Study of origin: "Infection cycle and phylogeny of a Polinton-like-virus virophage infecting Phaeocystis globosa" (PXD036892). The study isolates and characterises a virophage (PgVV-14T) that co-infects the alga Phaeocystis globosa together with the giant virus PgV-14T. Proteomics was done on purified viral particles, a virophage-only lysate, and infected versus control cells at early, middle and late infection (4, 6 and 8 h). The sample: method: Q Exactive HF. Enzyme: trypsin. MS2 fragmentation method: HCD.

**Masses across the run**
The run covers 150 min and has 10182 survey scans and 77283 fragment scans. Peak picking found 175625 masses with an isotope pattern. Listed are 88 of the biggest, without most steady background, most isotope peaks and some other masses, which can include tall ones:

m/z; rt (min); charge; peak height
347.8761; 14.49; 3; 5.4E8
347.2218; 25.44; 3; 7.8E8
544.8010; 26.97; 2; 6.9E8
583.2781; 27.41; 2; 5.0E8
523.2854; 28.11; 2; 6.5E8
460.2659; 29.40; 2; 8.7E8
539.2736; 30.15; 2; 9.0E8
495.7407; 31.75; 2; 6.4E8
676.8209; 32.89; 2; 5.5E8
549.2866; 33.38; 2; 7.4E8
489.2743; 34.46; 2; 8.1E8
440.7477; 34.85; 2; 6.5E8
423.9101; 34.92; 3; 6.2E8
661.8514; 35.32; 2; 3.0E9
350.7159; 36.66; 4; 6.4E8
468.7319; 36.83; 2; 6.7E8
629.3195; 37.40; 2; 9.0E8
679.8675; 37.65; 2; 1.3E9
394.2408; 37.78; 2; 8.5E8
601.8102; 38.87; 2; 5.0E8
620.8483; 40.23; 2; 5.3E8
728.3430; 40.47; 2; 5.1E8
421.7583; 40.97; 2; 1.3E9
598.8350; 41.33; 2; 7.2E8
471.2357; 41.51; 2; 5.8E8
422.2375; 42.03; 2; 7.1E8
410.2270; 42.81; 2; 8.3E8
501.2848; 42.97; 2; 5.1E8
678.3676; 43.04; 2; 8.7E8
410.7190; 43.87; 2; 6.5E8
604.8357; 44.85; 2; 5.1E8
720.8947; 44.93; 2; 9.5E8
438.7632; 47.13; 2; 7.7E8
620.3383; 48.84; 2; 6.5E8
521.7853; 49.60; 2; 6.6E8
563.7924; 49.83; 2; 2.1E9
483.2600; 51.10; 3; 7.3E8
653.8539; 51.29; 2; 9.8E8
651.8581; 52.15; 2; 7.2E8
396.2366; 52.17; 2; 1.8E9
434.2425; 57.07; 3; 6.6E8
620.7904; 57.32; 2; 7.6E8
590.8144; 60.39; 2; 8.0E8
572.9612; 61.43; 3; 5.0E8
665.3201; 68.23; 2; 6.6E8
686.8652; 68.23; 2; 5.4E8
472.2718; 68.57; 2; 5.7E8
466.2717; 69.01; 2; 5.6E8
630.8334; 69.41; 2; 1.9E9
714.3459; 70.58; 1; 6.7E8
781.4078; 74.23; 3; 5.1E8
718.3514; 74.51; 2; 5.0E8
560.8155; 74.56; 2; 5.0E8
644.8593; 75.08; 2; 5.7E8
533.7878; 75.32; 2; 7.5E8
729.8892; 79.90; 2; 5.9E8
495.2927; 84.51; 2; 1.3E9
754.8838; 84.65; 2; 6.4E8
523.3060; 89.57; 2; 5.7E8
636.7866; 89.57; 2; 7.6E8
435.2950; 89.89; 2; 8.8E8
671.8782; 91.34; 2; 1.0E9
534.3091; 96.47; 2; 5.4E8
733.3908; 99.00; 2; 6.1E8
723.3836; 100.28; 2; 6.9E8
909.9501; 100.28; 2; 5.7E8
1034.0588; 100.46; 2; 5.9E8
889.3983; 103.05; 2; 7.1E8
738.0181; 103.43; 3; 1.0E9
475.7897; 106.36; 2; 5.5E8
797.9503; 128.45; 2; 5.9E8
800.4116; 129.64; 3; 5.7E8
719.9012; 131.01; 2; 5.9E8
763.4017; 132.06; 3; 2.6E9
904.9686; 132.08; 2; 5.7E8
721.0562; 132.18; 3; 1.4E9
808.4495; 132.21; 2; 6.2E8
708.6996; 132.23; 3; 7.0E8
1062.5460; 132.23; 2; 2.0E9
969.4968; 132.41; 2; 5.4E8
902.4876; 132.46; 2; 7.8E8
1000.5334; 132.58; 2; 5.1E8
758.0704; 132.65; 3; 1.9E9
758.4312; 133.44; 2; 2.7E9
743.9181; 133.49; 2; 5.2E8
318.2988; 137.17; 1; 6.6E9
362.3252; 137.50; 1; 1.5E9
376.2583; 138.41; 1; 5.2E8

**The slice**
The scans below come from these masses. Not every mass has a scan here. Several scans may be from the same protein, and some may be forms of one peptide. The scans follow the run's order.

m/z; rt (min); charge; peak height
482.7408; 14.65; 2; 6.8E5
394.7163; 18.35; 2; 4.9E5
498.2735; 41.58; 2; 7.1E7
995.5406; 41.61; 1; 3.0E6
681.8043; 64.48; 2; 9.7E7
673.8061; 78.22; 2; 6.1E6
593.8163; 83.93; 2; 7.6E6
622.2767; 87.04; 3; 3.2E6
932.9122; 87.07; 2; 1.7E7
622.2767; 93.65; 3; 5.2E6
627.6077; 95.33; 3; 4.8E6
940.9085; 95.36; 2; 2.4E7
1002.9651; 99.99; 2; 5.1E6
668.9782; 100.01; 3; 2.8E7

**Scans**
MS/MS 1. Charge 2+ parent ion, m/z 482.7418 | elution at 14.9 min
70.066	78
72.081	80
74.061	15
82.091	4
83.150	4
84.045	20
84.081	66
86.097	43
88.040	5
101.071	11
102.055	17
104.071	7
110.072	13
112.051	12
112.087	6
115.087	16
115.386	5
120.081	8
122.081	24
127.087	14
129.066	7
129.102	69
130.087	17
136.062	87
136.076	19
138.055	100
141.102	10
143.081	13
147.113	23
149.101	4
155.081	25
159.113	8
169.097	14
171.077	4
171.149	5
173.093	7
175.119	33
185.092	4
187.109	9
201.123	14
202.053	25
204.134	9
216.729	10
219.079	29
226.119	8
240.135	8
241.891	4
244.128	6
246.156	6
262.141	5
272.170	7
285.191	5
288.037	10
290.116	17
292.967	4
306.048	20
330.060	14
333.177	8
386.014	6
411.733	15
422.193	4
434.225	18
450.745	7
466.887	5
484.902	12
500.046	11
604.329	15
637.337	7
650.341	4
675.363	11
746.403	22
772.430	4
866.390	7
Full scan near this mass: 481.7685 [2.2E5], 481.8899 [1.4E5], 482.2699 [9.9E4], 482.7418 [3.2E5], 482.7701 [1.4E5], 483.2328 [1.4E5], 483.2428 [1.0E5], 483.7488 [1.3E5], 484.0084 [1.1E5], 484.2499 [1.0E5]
Assigned peaks:
147.113  y1 +K
262.141  y2 +D
333.177  y3 +A
434.225  y4 +T
604.329  y6 +GI
675.363  y7 +A
746.403  y8 +A
219.079  b2 +AM[Oxidation]
290.116  b3 +A
129.102  y1-H2O
130.087  y1-NH3
244.128  y2-H2O
155.081  b2-CH4SO
226.119  b3-CH4SO
450.745  prec-CH4SO^2+
74.061  imm(T)
84.081  imm(K-NH3)
86.097  imm(L/I)
88.040  imm(D)
Best candidate: AM[Oxidation]AAGITADK
Conf.: secure

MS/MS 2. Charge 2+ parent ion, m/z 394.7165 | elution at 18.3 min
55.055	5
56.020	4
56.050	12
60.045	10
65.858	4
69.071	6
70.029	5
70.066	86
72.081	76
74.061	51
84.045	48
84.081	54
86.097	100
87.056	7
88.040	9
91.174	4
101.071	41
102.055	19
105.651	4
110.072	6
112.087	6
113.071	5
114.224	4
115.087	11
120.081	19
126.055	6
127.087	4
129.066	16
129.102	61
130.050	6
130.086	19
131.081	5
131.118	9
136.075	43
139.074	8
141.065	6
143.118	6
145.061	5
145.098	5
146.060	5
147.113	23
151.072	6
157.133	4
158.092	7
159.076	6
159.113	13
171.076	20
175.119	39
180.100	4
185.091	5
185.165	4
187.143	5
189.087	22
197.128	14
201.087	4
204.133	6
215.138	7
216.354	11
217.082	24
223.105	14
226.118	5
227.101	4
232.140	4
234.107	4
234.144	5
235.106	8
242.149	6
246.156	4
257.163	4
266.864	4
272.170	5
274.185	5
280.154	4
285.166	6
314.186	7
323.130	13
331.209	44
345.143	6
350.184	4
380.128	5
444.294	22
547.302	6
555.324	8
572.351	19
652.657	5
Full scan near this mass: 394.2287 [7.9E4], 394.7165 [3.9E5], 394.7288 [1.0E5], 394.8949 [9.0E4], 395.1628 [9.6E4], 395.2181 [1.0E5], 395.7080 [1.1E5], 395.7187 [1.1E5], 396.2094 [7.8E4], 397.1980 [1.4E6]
Assigned peaks:
175.119  y1 +R
274.185  y2 +V
331.209  y3 +G
444.294  y4 +L
572.351  y5 +Q
217.082  b2 +TD
345.143  b3 +Q
158.092  y1-NH3
257.163  y2-NH3
314.186  y3-NH3
555.324  y5-NH3
74.061  a1
189.087  a2
72.081  imm(V)
84.045  imm(Q-NH3)
86.097  imm(L/I)
88.040  imm(D)
101.071  imm(Q)
112.087  imm(R-NH3)
Best candidate: TDQLGVR
Conf.: secure

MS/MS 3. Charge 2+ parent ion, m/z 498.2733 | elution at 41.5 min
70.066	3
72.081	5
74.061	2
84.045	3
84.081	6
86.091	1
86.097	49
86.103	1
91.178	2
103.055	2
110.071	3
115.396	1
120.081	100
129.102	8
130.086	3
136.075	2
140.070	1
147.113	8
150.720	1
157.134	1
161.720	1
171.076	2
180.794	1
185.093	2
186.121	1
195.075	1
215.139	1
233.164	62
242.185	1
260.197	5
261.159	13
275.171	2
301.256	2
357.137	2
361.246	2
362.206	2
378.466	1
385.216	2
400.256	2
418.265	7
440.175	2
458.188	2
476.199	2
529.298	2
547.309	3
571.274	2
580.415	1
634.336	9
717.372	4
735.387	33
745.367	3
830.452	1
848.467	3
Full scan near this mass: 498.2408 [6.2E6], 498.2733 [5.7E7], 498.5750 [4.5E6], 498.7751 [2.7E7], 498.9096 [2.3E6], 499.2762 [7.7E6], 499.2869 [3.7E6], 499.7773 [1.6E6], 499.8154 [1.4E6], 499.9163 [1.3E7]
Assigned peaks:
147.113  y1 +K
260.197  y2 +L
361.246  y3 +T
418.265  y4 +G
547.309  y5 +E
634.336  y6 +S
735.387  y7 +T
848.467  y8 +L
261.159  b2 +FL
362.206  b3 +T
129.102  y1-H2O
130.086  y1-NH3
242.185  y2-H2O
400.256  y4-H2O
529.298  y5-H2O
717.372  y7-H2O
830.452  y8-H2O
233.164  a2
215.139  internal LT
74.061  imm(T)
84.045  imm(E-H2O)
84.081  imm(K-NH3)
86.097  imm(L/I)
120.081  imm(F)
Best candidate: FLTSEGTLK
Conf.: secure

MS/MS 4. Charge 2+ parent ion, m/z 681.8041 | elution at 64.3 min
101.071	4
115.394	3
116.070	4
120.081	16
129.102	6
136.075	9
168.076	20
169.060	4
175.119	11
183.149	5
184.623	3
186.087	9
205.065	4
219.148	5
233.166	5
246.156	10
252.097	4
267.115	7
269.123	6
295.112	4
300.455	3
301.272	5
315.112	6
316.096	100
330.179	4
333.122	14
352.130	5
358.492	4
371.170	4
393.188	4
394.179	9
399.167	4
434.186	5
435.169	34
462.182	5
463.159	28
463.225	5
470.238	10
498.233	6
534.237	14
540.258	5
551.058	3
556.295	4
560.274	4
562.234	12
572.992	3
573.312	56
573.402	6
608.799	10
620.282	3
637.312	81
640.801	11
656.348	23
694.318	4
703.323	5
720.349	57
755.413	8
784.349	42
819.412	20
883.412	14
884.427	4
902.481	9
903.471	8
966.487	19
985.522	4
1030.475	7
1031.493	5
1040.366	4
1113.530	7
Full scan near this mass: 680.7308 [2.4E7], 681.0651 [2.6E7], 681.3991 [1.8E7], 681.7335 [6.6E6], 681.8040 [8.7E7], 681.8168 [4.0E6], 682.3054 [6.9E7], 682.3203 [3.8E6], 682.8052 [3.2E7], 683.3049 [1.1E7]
Assigned peaks:
175.119  y1 +R
246.156  y2 +A
784.349  y6
883.412  y7 +V
1030.475  y8 +F
186.087  b2 +QG
333.122  b3 +M[Oxidation]
168.076  b2-H2O
169.060  b2-NH3
269.123  b3-CH4SO
315.112  b3-H2O
316.096  b3-NH3
462.182  b4-H2O
463.159  b4-NH3
562.234  b5-NH3
101.071  a1
352.130  internal GM[Oxidation]F
394.179  internal M[Oxidation]FV
120.081  imm(F)
Best candidate: QGM[Oxidation]FVMPFM[Dioxidation]AR
Conf.: uncertain
Competing matches: QGM[Oxidation]FVM[Dioxidation]PFMAR - outside chance

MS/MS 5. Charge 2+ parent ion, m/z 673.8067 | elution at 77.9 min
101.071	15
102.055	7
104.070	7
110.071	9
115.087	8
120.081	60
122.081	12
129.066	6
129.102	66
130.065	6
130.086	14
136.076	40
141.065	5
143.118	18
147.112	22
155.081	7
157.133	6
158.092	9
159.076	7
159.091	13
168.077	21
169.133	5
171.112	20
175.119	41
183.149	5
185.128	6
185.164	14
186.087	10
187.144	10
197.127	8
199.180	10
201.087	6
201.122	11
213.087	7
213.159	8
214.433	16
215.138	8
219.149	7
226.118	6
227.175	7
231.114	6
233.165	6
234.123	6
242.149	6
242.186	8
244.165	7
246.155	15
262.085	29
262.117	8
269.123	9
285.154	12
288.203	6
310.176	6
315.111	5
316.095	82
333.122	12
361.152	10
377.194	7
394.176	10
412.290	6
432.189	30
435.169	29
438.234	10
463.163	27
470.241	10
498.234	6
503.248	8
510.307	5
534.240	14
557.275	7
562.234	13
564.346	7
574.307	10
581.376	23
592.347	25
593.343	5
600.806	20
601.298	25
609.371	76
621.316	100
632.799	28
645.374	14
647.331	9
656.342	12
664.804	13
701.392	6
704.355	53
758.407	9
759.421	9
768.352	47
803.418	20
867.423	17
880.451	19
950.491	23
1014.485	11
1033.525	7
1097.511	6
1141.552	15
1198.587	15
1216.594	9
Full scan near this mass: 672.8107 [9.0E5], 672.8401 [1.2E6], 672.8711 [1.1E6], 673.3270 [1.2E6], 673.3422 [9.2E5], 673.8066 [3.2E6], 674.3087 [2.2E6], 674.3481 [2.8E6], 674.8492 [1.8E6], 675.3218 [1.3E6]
Assigned peaks:
175.119  y1 +R
246.155  y2 +A
377.194  y3 +M
621.316  y5 +PF
768.352  y6 +M[Oxidation]
867.423  y7 +V
1014.485  y8 +F
186.087  b2 +QG
333.122  b3 +M[Oxidation]
704.355  y6-CH4SO
803.418  y7-CH4SO
950.491  y8-CH4SO
168.077  b2-H2O
269.123  b3-CH4SO
315.111  b3-H2O
316.095  b3-NH3
463.163  b4-NH3
562.234  b5-NH3
101.071  a1
158.092  a2
664.804  prec-H2O^2+
394.176  internal M[Oxidation]FV
120.081  imm(F)
Best candidate: QGM[Oxidation]FVM[Oxidation]PFMAR
Conf.: secure

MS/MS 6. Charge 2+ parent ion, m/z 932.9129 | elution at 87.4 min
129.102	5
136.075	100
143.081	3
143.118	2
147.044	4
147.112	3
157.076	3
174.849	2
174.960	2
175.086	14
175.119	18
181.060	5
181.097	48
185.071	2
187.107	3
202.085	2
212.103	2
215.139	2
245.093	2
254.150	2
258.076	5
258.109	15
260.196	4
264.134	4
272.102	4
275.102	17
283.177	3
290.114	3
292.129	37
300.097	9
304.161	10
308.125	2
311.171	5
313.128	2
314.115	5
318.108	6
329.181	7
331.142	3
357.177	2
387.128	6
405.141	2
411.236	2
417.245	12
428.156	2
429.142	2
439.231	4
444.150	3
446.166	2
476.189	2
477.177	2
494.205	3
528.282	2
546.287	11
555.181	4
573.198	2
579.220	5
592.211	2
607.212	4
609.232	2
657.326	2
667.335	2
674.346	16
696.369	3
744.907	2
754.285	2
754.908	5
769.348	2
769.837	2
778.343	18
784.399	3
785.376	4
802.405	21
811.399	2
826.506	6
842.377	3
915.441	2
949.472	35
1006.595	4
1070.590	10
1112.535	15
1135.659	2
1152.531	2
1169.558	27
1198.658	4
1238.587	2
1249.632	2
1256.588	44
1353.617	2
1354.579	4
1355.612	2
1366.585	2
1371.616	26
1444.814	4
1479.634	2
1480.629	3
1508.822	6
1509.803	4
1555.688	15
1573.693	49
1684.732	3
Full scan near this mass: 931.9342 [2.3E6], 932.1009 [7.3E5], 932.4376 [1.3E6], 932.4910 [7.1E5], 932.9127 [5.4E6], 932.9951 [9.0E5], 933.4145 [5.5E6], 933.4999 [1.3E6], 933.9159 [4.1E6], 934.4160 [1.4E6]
Assigned peaks:
175.119  y1 +R
304.161  y2 +E
417.245  y3 +I
546.287  y4 +E
674.346  y5 +Q
802.405  y6 +Q
949.472  y7 +F
1112.535  y8 +Y
1169.558  y9 +G
1256.588  y10 +S
1371.616  y11 +D
1573.693  y12 +W[Oxidation]
292.129  b2 +YQ
494.205  b3 +W[Oxidation]
609.232  b4 +D
528.282  y4-H2O
657.326  y5-NH3
784.399  y6-H2O
785.376  y6-NH3
1152.531  y9-NH3
1238.587  y10-H2O
1353.617  y11-H2O
1354.579  y11-NH3
1555.688  y12-H2O
778.343  y12-H2O^2+
1684.732  y13-NH3
842.377  y13-H2O^2+
275.102  b2-NH3
476.189  b3-H2O
477.177  b3-NH3
264.134  a2
258.109  internal QE
290.114  internal W[Oxidation]D-CO
308.125  internal SGY
318.108  internal W[Oxidation]D
331.142  internal QW[Oxidation]
387.128  internal W[Oxidation]DS-H2O
405.141  internal W[Oxidation]DS
446.166  internal QW[Oxidation]D
136.075  imm(Y)
Best candidate: YQW[Oxidation]DSGYFQQEIER
Conf.: probable

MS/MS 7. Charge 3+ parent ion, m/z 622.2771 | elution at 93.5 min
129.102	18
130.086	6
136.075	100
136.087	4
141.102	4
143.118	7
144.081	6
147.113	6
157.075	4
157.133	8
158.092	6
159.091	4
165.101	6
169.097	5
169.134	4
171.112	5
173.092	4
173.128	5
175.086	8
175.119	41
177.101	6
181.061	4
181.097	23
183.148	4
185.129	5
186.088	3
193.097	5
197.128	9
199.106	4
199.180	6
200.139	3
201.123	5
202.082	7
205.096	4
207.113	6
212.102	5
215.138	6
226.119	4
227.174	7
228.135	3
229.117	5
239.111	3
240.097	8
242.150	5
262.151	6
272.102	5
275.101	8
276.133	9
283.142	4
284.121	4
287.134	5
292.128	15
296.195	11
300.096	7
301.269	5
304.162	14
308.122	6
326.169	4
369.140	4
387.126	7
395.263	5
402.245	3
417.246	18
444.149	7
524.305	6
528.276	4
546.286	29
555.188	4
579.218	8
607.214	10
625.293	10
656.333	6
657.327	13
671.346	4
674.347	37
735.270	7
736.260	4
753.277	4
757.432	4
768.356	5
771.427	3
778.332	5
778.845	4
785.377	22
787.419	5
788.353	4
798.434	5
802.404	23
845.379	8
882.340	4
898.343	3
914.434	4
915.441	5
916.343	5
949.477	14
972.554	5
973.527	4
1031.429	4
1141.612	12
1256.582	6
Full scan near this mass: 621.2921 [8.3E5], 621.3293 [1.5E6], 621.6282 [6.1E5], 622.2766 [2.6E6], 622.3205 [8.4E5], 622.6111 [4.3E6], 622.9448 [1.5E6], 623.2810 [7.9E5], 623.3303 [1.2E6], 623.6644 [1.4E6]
Same neutral mass as scan 6, in a different charge state, but 6 min later. Recurring here: that scan's y1, y2, y3, y4, y5, y6, y7 and y10.
Assigned peaks:
175.119  y1 +R
304.162  y2 +E
417.246  y3 +I
546.286  y4 +E
674.347  y5 +Q
802.404  y6 +Q
949.477  y7 +F
1256.582  y10 +SGY
292.128  b2 +YQ
753.277  b6
916.343  b7 +Y
158.092  y1-NH3
287.134  y2-NH3
528.276  y4-H2O
656.333  y5-H2O
657.327  y5-NH3
785.377  y6-NH3
778.332  y12-H2O^2+
778.845  y12-NH3^2+
275.101  b2-NH3
735.270  b6-H2O
736.260  b6-NH3
898.343  b7-H2O
276.133  internal FQ
308.122  internal SGY
136.075  imm(Y)
159.091  imm(W)
Best candidate: YQW[Oxidation]DSGYFQQEIER
Conf.: favoured

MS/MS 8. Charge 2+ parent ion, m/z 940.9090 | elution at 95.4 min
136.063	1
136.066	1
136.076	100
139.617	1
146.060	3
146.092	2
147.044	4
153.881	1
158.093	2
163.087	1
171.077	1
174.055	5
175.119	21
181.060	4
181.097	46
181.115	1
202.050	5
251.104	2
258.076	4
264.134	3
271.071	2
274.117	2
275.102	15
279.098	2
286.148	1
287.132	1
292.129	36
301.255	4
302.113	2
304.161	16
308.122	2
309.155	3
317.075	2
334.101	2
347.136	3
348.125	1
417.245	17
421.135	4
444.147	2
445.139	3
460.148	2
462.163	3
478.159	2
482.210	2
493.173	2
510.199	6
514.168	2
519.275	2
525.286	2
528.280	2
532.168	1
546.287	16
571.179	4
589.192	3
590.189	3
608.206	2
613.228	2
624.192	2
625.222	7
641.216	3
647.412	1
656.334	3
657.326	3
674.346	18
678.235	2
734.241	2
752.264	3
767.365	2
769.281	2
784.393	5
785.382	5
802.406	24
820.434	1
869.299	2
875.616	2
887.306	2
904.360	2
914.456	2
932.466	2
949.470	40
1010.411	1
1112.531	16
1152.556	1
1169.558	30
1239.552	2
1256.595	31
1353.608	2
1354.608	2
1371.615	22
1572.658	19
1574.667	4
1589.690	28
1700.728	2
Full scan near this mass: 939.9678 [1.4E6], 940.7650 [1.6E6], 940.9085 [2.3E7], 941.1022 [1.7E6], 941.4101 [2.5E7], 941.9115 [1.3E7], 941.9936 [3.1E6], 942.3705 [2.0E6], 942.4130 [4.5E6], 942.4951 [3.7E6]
Against scan 6, the neutral mass is about 15.99 Da heavier. The peaks in common include that scan's y4, y5, y6, y7, y8, y9, y10 and y11. Shifted by that mass: that scan's b3 to 510.199, b4 to 625.222, y12 to 1589.690.
Assigned peaks:
175.119  y1 +R
304.161  y2 +E
417.245  y3 +I
546.287  y4 +E
674.346  y5 +Q
802.406  y6 +Q
949.470  y7 +F
1112.531  y8 +Y
1169.558  y9 +G
1256.595  y10 +S
1371.615  y11 +D
1589.690  y12 +W[Dioxidation]
292.129  b2 +YQ
510.199  b3 +W[Dioxidation]
625.222  b4 +D
769.281  b6 +SG
158.093  y1-NH3
286.148  y2-H2O
287.132  y2-NH3
528.280  y4-H2O
656.334  y5-H2O
784.393  y6-H2O
785.382  y6-NH3
1239.552  y10-NH3
1353.608  y11-H2O
1572.658  y12-NH3
1700.728  y13-NH3
274.117  b2-H2O
275.102  b2-NH3
493.173  b3-NH3
264.134  a2
308.122  internal SGY
334.101  internal W[Dioxidation]D
347.136  internal QW[Dioxidation]
421.135  internal W[Dioxidation]DS
462.163  internal QW[Dioxidation]D
478.159  internal W[Dioxidation]DSG
136.076  imm(Y)
1354.608  y11-H2O isotope
Best candidate: YQW[Dioxidation]DSGYFQQEIER
Conf.: probable

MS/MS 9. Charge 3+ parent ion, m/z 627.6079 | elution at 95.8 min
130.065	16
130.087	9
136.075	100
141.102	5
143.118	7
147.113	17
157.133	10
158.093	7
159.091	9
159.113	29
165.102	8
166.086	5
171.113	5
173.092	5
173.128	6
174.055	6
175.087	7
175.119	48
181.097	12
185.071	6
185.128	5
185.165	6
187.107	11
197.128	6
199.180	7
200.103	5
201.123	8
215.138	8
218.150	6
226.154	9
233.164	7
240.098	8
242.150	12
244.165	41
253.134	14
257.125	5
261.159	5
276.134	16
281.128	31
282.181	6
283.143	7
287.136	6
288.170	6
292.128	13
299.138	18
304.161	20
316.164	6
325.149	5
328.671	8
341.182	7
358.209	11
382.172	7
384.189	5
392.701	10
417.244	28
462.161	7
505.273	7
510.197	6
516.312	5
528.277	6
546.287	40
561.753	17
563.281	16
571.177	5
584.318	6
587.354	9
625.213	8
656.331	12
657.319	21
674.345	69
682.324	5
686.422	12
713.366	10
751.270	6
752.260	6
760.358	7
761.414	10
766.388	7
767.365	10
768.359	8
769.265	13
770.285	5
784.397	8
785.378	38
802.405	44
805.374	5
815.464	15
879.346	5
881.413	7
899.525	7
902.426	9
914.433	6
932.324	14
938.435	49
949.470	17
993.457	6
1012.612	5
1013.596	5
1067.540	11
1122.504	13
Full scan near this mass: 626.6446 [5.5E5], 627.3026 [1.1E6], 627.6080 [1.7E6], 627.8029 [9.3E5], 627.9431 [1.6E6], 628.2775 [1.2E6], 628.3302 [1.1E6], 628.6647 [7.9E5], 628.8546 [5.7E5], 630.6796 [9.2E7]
Same neutral mass as scan 8, at another charge and at about the same time. The peaks in common include scan 8's b3, y1, y2, y3, y4, y5, y6 and y7.
Assigned peaks:
175.119  y1 +R
304.161  y2 +E
417.244  y3 +I
546.287  y4 +E
674.345  y5 +Q
802.405  y6 +Q
949.470  y7 +F
292.128  b2 +YQ
510.197  b3 +W[Dioxidation]
158.093  y1-NH3
287.136  y2-NH3
528.277  y4-H2O
656.331  y5-H2O
657.319  y5-NH3
328.671  y5-H2O^2+
784.397  y6-H2O
785.378  y6-NH3
392.701  y6-H2O^2+
751.270  b6-H2O
257.125  internal QQ
276.134  internal FQ
462.161  internal QW[Dioxidation]D
136.075  imm(Y)
159.091  imm(W)
Best candidate: YQW[Dioxidation]DSGYFQQEIER
Conf.: probable

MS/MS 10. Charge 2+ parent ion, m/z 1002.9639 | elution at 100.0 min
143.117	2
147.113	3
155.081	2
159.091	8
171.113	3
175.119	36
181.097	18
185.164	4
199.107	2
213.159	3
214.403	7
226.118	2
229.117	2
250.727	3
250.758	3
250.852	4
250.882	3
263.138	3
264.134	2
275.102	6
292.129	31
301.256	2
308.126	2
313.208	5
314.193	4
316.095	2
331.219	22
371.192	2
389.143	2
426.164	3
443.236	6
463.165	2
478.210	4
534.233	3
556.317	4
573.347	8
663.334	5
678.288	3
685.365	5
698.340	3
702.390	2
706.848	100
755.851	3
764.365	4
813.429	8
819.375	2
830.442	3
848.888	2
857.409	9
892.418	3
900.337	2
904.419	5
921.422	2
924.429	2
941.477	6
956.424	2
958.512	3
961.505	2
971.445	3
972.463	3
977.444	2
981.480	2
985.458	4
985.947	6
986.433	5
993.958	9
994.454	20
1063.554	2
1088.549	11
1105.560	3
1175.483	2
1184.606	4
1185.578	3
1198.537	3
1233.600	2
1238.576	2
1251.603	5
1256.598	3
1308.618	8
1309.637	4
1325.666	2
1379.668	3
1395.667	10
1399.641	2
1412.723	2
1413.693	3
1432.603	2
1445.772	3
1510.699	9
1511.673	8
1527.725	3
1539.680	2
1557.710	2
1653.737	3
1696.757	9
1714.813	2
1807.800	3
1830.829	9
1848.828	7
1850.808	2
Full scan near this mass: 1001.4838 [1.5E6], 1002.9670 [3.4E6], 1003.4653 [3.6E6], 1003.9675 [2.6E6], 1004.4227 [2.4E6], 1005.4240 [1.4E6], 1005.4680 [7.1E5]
Assigned peaks:
175.119  y1 +R
331.219  y2 +R
573.347  y4 +IE
702.390  y5 +E
830.442  y6 +Q
958.512  y7 +Q
1105.560  y8 +F
1325.666  y10 +GY
663.334  y10^2+
706.848  y11^2+ +S
1527.725  y12 +D
764.365  y12^2+
857.409  y13^2+ +W
921.422  y14^2+ +Q
292.129  b2 +YQ
478.210  b3 +W
900.337  b7
1175.483  b9 +FQ
1432.603  b11 +QE
1830.829  b14 +IER
313.208  y2-H2O
314.193  y2-NH3
443.236  y3-NH3
556.317  y4-NH3
685.365  y5-NH3
813.429  y6-NH3
941.477  y7-NH3
1088.549  y8-NH3
1251.603  y9-NH3
1308.618  y10-NH3
1395.667  y11-NH3
698.340  y11-NH3^2+
1510.699  y12-NH3
755.851  y12-NH3^2+
1696.757  y13-NH3
848.888  y13-NH3^2+
275.102  b2-NH3
264.134  a2
993.958  prec-H2O^2+
994.454  prec-NH3^2+
308.126  internal SGY
371.192  internal QEI
389.143  internal WDS
159.091  imm(W)
Best candidate: YQWDSGYFQQEIERR
Conf.: secure

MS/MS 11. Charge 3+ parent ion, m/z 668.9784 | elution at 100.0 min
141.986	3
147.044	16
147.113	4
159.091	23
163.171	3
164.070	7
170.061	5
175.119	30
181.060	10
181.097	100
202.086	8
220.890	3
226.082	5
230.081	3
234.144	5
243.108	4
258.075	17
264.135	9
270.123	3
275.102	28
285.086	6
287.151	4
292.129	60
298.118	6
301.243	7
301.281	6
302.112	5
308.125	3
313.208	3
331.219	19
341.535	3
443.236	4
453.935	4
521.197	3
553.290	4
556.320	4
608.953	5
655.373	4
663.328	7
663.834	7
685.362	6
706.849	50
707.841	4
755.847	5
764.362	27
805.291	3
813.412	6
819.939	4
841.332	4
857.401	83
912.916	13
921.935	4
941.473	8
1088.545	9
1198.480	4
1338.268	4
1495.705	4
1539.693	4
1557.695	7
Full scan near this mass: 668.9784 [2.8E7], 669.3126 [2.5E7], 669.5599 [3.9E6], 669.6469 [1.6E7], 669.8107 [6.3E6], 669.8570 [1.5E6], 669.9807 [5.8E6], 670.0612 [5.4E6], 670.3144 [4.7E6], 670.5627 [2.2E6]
Same neutral mass as scan 10, in a different charge state and at about the same time. Recurring here: that scan's b2, y1, y2, y10^2+, y11^2+, y12^2+ and y13^2+.
Assigned peaks:
175.119  y1 +R
331.219  y2 +R
553.290  y8^2+
663.328  y10^2+ +GY
706.849  y11^2+ +S
764.362  y12^2+ +D
857.401  y13^2+ +W
292.129  b2 +YQ
313.208  y2-H2O
443.236  y3-NH3
556.320  y4-NH3
685.362  y5-NH3
813.412  y6-NH3
941.473  y7-NH3
1088.545  y8-NH3
755.847  y12-NH3^2+
912.916  y14-NH3^2+
275.102  b2-NH3
264.135  a2
302.112  internal WD
308.125  internal SGY
159.091  imm(W)
663.834  y10^2+ isotope
Best candidate: YQWDSGYFQQEIERR
Conf.: secure

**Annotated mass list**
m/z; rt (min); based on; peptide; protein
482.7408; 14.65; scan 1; AM[Oxidation]AAGITADK; Orn/DAP/Arg decarboxylase 2 N-terminal domain-containing protein (A0A7S0HMQ3)
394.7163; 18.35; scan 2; TDQLGVR; Orn/DAP/Arg decarboxylase 2 N-terminal domain-containing protein (A0A7S0HMQ3)
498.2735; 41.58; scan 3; FLTSEGTLK; Orn/DAP/Arg decarboxylase 2 N-terminal domain-containing protein (A0A7S0HMQ3)
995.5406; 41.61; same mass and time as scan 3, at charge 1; FLTSEGTLK; Orn/DAP/Arg decarboxylase 2 N-terminal domain-containing protein (A0A7S0HMQ3)
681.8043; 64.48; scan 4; QGM[Oxidation]FVMPFM[Dioxidation]AR (site uncertain); psbB
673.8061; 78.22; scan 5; QGM[Oxidation]FVM[Oxidation]PFMAR; psbB
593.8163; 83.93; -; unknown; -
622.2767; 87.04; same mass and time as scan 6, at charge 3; YQW[Oxidation]DSGYFQQEIER; psbB
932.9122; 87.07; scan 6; YQW[Oxidation]DSGYFQQEIER; psbB
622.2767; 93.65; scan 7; YQW[Oxidation]DSGYFQQEIER (uncertain); psbB, if the peptide is right
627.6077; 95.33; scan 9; YQW[Dioxidation]DSGYFQQEIER; psbB
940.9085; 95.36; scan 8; YQW[Dioxidation]DSGYFQQEIER; psbB
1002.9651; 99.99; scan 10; YQWDSGYFQQEIERR; psbB
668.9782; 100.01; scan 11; YQWDSGYFQQEIERR; psbB

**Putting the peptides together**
- Scans 1, 2 and 3: 3 peptides of Orn/DAP/Arg decarboxylase 2 N-terminal domain-containing protein (PANT1444_LOCUS11595, A0A7S0HMQ3, Phaeocystis antarctica). These scans cover residues 38-46, 115-124 and 166-172 of its 235 residues.
- Scans 4, 5, 6, 8, 9, 10 and 11: 3 peptides of Photosystem II CP47 reaction center protein (psbB, G9FIA1, Phaeocystis antarctica). These scans cover residues 58-68 and 273-287 of its 509 residues. Scan 7 may belong here too.